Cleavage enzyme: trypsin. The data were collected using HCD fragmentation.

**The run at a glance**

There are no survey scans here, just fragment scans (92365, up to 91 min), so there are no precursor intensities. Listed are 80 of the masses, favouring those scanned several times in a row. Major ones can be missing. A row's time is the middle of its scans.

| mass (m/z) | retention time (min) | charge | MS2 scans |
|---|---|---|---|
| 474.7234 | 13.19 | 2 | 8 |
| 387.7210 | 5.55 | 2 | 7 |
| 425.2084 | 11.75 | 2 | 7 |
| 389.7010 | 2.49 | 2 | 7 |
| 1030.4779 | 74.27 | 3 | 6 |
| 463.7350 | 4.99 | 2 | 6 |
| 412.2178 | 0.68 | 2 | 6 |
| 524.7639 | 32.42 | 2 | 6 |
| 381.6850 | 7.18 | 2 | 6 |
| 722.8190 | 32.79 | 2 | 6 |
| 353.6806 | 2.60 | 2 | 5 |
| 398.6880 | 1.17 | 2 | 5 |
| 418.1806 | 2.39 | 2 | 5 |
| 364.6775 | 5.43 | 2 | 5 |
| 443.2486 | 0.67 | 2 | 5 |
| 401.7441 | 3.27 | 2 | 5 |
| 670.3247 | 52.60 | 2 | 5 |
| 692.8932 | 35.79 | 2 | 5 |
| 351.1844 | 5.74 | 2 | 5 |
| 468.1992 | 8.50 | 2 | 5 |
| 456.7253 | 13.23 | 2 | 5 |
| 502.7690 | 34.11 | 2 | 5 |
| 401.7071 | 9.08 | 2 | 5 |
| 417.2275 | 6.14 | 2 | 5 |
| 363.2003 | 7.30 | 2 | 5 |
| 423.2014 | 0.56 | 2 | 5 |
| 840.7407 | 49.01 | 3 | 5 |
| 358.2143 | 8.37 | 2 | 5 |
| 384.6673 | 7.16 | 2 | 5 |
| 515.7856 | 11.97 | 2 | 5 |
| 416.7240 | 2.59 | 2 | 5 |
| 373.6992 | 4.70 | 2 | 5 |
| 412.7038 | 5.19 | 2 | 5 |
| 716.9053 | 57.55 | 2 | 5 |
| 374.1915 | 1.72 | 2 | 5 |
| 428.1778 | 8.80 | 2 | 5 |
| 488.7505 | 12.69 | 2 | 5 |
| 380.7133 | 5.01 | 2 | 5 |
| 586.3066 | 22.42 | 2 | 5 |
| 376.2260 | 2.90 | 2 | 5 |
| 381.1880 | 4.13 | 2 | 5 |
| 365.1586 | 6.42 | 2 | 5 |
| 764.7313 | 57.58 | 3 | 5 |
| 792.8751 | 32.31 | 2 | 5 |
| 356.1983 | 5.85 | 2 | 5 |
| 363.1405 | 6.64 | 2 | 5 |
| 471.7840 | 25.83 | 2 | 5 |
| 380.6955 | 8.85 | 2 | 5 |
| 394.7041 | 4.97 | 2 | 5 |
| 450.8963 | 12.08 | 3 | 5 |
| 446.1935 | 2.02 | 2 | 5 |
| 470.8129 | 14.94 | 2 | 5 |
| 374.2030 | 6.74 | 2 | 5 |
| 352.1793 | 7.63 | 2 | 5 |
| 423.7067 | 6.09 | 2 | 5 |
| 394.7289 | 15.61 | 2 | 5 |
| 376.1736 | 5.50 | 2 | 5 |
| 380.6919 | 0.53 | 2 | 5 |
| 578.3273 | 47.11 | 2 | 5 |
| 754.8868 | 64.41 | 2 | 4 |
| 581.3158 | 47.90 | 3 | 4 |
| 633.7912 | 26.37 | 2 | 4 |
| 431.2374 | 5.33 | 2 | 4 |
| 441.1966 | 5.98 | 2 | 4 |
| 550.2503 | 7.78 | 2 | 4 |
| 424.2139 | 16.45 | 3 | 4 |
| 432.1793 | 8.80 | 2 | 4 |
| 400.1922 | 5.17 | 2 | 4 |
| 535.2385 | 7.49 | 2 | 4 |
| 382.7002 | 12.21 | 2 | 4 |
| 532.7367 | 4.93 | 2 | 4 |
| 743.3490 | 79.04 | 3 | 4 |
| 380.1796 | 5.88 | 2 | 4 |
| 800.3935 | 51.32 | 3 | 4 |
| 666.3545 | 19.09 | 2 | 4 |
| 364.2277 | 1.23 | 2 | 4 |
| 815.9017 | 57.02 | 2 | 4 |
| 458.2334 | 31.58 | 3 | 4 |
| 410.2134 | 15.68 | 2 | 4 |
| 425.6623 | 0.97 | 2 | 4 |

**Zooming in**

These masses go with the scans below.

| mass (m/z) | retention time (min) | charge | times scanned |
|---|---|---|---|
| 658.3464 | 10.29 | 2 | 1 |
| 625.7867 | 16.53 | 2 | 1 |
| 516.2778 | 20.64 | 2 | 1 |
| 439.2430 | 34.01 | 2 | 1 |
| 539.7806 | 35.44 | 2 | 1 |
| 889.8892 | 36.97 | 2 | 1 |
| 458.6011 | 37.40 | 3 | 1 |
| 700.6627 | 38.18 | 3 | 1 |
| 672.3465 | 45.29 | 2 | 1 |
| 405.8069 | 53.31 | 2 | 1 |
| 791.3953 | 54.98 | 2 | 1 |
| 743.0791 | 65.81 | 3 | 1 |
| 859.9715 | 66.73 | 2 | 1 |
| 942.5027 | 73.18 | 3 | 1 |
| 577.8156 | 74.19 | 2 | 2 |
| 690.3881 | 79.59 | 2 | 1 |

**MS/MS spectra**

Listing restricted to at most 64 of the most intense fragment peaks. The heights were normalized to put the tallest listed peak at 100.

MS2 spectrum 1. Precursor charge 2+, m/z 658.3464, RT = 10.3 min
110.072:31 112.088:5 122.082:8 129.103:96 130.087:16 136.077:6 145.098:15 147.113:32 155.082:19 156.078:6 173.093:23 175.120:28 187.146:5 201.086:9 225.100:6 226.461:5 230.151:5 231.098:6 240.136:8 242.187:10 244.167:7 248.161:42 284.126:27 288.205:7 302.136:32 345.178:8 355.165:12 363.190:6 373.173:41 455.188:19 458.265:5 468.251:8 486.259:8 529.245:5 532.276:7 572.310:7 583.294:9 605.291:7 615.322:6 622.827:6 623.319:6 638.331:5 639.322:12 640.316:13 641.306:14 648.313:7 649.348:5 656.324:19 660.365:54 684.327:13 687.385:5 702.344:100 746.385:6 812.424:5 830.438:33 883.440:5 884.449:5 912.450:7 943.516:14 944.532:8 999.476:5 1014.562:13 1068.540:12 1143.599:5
Matched peaks:
147.113 → y1
248.161 → y2
363.190 → y3
605.291 → y6
702.344 → y7
830.438 → y8
943.516 → y9
1014.562 → y10
1143.599 → y11
572.310 → y11^2+
622.827 → y12^2+
173.093 → b2
302.136 → b3
373.173 → b4
486.259 → b5
1068.540 → b11
129.103 → y1-H2O
130.087 → y1-NH3
230.151 → y2-H2O
345.178 → y3-H2O
684.327 → y7-H2O
812.424 → y8-H2O
155.082 → b2-H2O
284.126 → b3-H2O
355.165 → b4-H2O
468.251 → b5-H2O
145.098 → a2
458.265 → a5
649.348 → precursor-H2O^2+
201.086 → int. EA
231.098 → int. TE
242.187 → int. LK
455.188 → int. PGNAD
Peptide: ATEALKPGNADTK
Certainty: 0.99

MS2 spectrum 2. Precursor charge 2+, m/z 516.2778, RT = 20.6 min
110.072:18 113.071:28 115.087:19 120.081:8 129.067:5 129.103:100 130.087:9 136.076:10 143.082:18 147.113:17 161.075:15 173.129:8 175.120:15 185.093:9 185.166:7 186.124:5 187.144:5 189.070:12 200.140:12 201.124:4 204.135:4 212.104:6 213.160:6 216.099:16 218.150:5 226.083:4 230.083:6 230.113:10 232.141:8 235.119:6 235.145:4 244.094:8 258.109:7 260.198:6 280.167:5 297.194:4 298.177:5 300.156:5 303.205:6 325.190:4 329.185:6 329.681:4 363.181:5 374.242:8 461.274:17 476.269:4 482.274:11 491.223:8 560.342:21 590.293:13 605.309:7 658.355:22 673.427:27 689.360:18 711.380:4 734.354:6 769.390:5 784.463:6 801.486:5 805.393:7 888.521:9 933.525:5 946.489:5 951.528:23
Matched peaks:
175.120 → y1
232.141 → y2
491.223 → y5
590.293 → y6
689.360 → y7
129.067 → b2
230.113 → b3
212.104 → b3-H2O
325.190 → b4-H2O
Peptide: GATIVVSGDGR
Certainty: 0.45
Close rivals: GATLVVSGDGR (prob. 0.45)
The sequence fits with Ile and with Leu.
Looks chimeric with: AASQLVSAGVK, charge 2, m/z 515.80; its peaks: b2 143.082, y1 147.113, y3 303.205, y4 374.242, y5 461.274, y6 560.342, y7 673.427, y8 801.486, y9 888.521

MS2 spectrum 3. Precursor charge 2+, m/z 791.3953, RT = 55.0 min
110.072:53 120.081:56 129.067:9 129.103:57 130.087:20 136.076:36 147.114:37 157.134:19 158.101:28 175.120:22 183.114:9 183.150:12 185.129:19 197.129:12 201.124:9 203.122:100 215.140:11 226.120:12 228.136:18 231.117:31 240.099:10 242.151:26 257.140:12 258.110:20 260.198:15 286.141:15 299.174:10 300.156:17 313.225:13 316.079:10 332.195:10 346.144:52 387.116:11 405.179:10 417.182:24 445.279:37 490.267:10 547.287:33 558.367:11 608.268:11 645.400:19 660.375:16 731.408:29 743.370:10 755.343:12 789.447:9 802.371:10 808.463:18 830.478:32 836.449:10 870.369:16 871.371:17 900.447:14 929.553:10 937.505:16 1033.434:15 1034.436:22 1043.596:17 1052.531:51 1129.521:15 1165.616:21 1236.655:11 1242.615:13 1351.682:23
Matched peaks:
147.114 → y1
260.198 → y2
445.279 → y4
558.367 → y5
645.400 → y6
808.463 → y7
937.505 → y8
1052.531 → y9
1165.616 → y10
1236.655 → y11
1351.682 → y12
231.117 → b2
346.144 → b3
417.182 → b4
129.103 → y1-H2O
130.087 → y1-NH3
203.122 → a2
286.141 → int. VDA
299.174 → int. IGQ
300.156 → int. DAI
136.076 → imm Y
Peptide: MVDAIDEYSIGQLK
Certainty: 0.99

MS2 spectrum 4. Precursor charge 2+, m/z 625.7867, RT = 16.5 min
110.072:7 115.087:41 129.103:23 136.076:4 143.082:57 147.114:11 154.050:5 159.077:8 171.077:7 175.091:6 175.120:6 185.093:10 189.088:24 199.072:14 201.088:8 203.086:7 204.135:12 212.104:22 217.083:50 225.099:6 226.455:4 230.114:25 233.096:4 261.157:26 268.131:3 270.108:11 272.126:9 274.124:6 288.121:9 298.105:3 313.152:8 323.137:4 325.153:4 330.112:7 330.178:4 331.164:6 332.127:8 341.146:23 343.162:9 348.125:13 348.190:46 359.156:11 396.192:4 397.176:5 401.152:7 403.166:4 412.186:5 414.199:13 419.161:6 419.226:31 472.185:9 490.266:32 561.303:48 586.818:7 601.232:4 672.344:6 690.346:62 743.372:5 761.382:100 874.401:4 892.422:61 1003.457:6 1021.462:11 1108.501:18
Matched peaks:
147.114 → y1
204.135 → y2
261.157 → y3
348.190 → y4
419.226 → y5
490.266 → y6
561.303 → y7
690.346 → y8
761.382 → y9
892.422 → y10
1021.462 → y11
1108.501 → y12
143.082 → b2
230.114 → b3
359.156 → b4
129.103 → y1-H2O
330.178 → y4-H2O
331.164 → y4-NH3
743.372 → y9-H2O
1003.457 → y11-H2O
212.104 → b3-H2O
341.146 → b4-H2O
472.185 → b5-H2O
115.087 → a2
159.077 → int. AS
175.091 → int. MA-CO
189.088 → int. SE-CO
199.072 → int. SE-H2O
201.088 → int. AE
203.086 → int. MA
217.083 → int. SE
270.108 → int. ASE-H2O
272.126 → int. AEA
288.121 → int. ASE
330.112 → int. SEM-H2O
332.127 → int. EMA
343.162 → int. AEAA
348.125 → int. SEM
403.166 → int. MAEA
419.161 → int. ASEM
Peptide: AASEMAEAAASGGK
Certainty: 0.99

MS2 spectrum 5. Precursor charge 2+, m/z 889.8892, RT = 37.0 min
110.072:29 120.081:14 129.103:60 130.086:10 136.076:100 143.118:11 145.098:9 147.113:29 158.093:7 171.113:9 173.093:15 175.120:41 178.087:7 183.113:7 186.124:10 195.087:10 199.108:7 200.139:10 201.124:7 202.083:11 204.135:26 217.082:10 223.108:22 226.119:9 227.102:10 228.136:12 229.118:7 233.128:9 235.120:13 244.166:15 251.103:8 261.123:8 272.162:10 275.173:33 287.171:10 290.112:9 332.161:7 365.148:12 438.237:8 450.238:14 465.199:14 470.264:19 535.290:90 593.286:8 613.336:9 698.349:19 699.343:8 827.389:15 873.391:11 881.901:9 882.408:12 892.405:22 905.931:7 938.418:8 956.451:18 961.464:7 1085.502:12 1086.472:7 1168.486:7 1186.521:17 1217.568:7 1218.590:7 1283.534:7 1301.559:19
Matched peaks:
147.113 → y1
204.135 → y2
275.173 → y3
438.237 → y4
535.290 → y5
698.349 → y6
827.389 → y7
956.451 → y8
1186.521 → y10
1301.559 → y11
251.103 → b2
365.148 → b4
129.103 → y1-H2O
130.086 → y1-NH3
186.124 → y2-H2O
938.418 → y8-H2O
1283.534 → y11-H2O
290.112 → b3-H2O
223.108 → a2
143.118 → int. GL-CO
171.113 → int. GL
201.124 → int. LD-CO
202.083 → int. SGG
217.082 → int. DT
228.136 → int. GGL
229.118 → int. LD
233.128 → int. YP-CO
261.123 → int. YP
332.161 → int. PYA
136.076 → imm Y
Peptide: YSGGLDTEEEYPYAGK
Certainty: 0.99

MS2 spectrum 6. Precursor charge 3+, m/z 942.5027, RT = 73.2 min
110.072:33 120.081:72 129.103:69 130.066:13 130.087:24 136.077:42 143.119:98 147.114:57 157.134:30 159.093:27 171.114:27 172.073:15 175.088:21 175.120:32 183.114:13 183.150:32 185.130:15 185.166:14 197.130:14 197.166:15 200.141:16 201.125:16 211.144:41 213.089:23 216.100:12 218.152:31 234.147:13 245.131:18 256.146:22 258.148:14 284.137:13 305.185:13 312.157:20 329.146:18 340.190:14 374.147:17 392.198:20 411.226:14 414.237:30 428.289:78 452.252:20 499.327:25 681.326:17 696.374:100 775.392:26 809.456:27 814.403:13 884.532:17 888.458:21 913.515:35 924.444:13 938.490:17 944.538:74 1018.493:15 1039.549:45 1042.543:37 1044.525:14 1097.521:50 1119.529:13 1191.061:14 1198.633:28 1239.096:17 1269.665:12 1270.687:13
Matched peaks:
147.114 → y1
218.152 → y2
428.289 → y4
499.327 → y5
913.515 → y9
1042.543 → y10
1198.633 → y12
1269.665 → y13
884.532 → b7
129.103 → y1-H2O
130.087 → y1-NH3
200.141 → y2-H2O
201.125 → y2-NH3
216.100 → int. AGS
258.148 → int. SLG
411.226 → int. EIAP
159.093 → imm W
Peptide: KWETLLLSLGAAGSEAGVEGDEIAPLAK
Certainty: 0.90

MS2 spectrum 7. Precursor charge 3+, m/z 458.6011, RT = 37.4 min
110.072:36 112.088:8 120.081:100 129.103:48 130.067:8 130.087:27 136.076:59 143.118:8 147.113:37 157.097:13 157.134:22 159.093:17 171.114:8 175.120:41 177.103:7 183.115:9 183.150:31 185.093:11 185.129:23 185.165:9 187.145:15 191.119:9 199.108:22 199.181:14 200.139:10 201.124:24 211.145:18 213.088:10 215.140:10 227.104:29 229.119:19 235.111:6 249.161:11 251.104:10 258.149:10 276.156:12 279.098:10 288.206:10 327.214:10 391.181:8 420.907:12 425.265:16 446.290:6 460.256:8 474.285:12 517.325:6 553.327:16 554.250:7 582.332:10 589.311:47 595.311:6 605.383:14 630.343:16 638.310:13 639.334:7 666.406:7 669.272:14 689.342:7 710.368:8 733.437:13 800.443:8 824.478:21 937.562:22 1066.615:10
Matched peaks:
175.120 → y1
288.206 → y2
425.265 → y3
553.327 → y4
666.406 → y5
824.478 → y7
937.562 → y8
1066.615 → y9
582.332 → y10^2+
420.907 → y11^3+
211.145 → b2
183.150 → a2
595.311 → int. PPELGT
110.072 → imm H
112.088 → imm R-NH3
Peptide: IPPELGTLQHLR
Certainty: 0.99

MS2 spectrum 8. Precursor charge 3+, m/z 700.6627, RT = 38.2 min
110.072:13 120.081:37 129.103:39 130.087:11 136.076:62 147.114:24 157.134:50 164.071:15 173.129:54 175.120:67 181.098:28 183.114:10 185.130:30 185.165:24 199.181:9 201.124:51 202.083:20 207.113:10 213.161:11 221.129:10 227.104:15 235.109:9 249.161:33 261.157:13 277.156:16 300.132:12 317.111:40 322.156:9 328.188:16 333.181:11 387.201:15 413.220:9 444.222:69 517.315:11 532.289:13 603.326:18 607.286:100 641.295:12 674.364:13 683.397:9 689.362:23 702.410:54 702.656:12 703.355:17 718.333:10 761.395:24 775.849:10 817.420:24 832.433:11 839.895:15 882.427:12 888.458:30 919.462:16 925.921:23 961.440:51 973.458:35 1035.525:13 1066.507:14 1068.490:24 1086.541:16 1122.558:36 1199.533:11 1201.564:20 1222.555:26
Matched peaks:
175.120 → y1
213.161 → b2
328.188 → b3
185.165 → a2
110.072 → imm H
136.076 → imm Y
Peptide: LVDVPEMSYTSEDQPHPR
Certainty: 0.90
Looks chimeric with: SLMGESSEFVGEK, charge 2, m/z 700.32; its peaks: y1 147.114, b2 201.124, y3 333.181, y8 882.427, y10 1068.490, y11 1199.533

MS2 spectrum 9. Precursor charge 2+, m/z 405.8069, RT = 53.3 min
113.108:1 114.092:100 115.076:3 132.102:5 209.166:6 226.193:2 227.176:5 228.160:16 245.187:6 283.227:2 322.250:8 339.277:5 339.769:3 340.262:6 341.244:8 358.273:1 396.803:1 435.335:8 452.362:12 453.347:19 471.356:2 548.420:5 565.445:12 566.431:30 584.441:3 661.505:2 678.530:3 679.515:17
Matched peaks:
132.102 → y1
245.187 → y2
358.273 → y3
471.356 → y4
584.441 → y5
227.176 → b2
340.262 → b3
453.347 → b4
566.431 → b5
679.515 → b6
114.092 → y1-H2O
209.166 → b2-H2O
322.250 → b3-H2O
435.335 → b4-H2O
548.420 → b5-H2O
661.505 → b6-H2O
396.803 → precursor-H2O^2+
Peptide: LIIILIL
Certainty: 0.15
Close rivals: LLLLLLL (prob. 0.05); LLILLLL (prob. 0.05); LLLILLL (prob. 0.05)
The sequence fits with Ile and with Leu.

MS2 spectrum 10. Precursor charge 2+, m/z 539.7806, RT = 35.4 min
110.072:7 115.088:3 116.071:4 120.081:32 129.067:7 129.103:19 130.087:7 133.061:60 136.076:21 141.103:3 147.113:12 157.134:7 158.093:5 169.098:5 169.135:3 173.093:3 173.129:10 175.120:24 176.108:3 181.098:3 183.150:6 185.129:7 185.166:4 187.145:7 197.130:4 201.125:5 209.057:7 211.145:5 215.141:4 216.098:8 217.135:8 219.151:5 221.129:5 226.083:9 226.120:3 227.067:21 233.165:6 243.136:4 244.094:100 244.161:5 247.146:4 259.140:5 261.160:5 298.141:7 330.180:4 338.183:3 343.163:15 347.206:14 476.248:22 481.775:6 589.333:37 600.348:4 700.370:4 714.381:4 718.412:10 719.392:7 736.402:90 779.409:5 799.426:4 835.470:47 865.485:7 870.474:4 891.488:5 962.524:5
Matched peaks:
175.120 → y1
347.206 → y3
476.248 → y4
589.333 → y5
736.402 → y6
835.470 → y7
244.094 → b2
343.163 → b3
158.093 → y1-NH3
259.140 → y2-NH3
330.180 → y3-NH3
226.083 → b2-H2O
227.067 → b2-NH3
216.098 → a2
173.093 → int. AT
215.141 → int. IE-CO
219.151 → int. VF-CO
233.165 → int. FI-CO
243.136 → int. IE
247.146 → int. VF
261.160 → int. FI
120.081 → imm F
Peptide: DQVFIEATR
Certainty: 0.99

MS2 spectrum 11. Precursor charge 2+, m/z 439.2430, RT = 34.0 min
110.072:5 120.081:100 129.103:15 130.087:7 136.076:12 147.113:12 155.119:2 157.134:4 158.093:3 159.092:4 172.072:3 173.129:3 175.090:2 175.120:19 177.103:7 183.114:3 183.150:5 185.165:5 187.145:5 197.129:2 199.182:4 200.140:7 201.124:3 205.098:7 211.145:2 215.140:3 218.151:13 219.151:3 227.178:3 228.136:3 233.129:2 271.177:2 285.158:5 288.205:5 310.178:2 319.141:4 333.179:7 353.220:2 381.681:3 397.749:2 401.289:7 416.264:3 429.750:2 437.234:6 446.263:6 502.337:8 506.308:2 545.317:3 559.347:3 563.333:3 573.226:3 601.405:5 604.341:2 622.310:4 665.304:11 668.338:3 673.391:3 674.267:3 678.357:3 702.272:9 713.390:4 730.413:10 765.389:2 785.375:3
Matched peaks:
147.113 → y1
218.151 → y2
333.179 → y3
446.263 → y4
559.347 → y5
673.391 → y6
730.413 → y7
205.098 → b2
319.141 → b3
129.103 → y1-H2O
130.087 → y1-NH3
200.140 → y2-H2O
201.124 → y2-NH3
713.390 → y7-NH3
177.103 → a2
172.072 → int. GN
199.182 → int. LL-CO
227.178 → int. LL
228.136 → int. NL
285.158 → int. GNL
120.081 → imm F
Peptide: FGNLLDAK
Certainty: 0.99

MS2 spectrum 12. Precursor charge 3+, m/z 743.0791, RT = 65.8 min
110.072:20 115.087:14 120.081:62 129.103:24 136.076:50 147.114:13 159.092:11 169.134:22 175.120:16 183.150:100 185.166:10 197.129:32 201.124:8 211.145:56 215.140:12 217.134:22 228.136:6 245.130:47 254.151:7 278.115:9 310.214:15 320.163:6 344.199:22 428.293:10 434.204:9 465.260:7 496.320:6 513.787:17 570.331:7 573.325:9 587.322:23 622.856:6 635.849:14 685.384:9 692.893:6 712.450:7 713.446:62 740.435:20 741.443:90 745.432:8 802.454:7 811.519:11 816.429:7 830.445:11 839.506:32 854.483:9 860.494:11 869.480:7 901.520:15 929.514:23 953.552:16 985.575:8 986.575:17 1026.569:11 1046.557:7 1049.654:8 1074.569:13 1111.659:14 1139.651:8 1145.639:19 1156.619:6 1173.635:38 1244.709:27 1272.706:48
Matched peaks: no assignments
Peptide: no reliable match

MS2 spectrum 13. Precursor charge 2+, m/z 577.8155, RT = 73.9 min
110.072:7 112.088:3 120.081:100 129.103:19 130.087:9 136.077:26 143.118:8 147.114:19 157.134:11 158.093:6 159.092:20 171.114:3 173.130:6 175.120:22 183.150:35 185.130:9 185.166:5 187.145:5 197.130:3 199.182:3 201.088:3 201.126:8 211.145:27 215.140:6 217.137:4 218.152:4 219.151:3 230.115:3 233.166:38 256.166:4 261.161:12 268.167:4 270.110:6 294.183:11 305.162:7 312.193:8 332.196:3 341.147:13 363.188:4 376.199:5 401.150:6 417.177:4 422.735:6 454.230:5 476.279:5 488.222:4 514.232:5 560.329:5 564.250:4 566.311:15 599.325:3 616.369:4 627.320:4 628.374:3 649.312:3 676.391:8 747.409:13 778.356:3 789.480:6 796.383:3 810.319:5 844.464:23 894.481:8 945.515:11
Matched peaks: no assignments
Peptide: no peptide assigned

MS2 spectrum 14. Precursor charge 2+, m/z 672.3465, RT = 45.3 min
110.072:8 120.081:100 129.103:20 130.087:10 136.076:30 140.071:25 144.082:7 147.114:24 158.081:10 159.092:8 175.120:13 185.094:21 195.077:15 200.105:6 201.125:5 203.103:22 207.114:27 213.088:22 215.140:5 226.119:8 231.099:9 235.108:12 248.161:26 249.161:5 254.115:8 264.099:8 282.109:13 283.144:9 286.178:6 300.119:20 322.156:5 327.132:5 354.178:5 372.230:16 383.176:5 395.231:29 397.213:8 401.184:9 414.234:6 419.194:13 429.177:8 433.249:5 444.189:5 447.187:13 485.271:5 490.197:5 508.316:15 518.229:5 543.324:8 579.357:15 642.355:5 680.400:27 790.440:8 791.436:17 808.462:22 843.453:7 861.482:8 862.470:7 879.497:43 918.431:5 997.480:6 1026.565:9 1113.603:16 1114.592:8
Matched peaks:
147.114 → y1
248.161 → y2
395.231 → y3
508.316 → y4
579.357 → y5
680.400 → y6
808.462 → y7
879.497 → y8
1026.565 → y9
1113.603 → y10
231.099 → b2
129.103 → y1-H2O
130.087 → y1-NH3
790.440 → y7-H2O
791.436 → y7-NH3
861.482 → y8-H2O
862.470 → y8-NH3
213.088 → b2-H2O
300.119 → b3-H2O
447.187 → b4-H2O
518.229 → b5-H2O
203.103 → a2
200.105 → int. AQ
207.114 → int. SF-CO
235.108 → int. SF
286.178 → int. TAL
414.234 → int. QTAL
433.249 → int. TALF
120.081 → imm F
Peptide: ETSFAQTALFTK
Certainty: 0.99

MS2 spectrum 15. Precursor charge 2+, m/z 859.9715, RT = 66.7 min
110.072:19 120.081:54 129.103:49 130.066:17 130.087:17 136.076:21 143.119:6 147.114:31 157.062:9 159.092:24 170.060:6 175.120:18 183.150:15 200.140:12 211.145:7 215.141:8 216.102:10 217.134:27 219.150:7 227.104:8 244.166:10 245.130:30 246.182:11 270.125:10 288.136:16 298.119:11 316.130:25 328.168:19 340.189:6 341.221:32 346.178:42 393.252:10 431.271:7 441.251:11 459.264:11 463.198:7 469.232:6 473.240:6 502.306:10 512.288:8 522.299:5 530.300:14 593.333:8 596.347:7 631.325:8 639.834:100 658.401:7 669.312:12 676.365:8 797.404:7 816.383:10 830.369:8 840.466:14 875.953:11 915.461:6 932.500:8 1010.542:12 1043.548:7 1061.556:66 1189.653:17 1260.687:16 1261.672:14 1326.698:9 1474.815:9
Matched peaks:
147.114 → y1
246.182 → y2
393.252 → y3
522.299 → y4
593.333 → y5
1061.556 → y9
1189.653 → y10
1260.687 → y11
1474.815 → y13
245.130 → b2
346.178 → b3
459.264 → b4
530.300 → b5
658.401 → b6
1326.698 → b12
129.103 → y1-H2O
130.087 → y1-NH3
1043.548 → y9-H2O
328.168 → b3-H2O
441.251 → b4-H2O
512.288 → b5-H2O
217.134 → a2
431.271 → a4
502.306 → a5
200.140 → int. AK
215.141 → int. TL
227.104 → int. PE
340.189 → int. PEL
469.232 → int. PELE
669.312 → int. PELEAE
120.081 → imm F
Peptide: PFTLAKPELEAEFVK
Certainty: 0.99

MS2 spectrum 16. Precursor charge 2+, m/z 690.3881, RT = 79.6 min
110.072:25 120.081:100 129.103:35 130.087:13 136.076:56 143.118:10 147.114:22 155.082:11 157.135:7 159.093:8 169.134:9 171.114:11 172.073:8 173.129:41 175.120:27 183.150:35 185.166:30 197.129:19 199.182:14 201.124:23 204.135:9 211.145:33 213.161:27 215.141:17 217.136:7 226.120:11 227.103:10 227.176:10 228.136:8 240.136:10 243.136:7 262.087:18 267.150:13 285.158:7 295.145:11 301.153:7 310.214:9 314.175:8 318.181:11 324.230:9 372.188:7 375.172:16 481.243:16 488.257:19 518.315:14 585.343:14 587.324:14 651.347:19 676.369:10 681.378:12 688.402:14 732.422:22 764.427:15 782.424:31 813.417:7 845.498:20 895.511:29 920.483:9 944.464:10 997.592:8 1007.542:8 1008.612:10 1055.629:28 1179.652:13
Matched peaks:
175.120 → y1
518.315 → y4
681.378 → y5
782.424 → y6
895.511 → y7
1179.652 → y10
201.124 → b2
372.188 → b4
240.136 → b3-H2O
173.129 → a2
285.158 → int. LGN
120.081 → imm F
136.076 → imm Y
Peptide: SLGNLLTYPFVR
Certainty: 0.99

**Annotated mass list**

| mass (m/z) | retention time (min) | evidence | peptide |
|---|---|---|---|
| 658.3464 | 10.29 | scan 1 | ATEALKPGNADTK |
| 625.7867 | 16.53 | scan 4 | AASEMAEAAASGGK |
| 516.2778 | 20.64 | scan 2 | GATIVVSGDGR (I or L uncertain) |
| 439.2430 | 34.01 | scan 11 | FGNLLDAK |
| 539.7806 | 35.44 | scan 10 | DQVFIEATR |
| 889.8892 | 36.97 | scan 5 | YSGGLDTEEEYPYAGK |
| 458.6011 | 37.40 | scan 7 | IPPELGTLQHLR |
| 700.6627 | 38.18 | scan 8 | LVDVPEMSYTSEDQPHPR |
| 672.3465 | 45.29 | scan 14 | ETSFAQTALFTK |
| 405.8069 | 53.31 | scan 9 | LIIILIL (only a guess) |
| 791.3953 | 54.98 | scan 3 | MVDAIDEYSIGQLK |
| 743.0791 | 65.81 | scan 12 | no label |
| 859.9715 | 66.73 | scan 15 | PFTLAKPELEAEFVK |
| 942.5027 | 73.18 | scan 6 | KWETLLLSLGAAGSEAGVEGDEIAPLAK |
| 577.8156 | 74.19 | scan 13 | no label |
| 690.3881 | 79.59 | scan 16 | SLGNLLTYPFVR |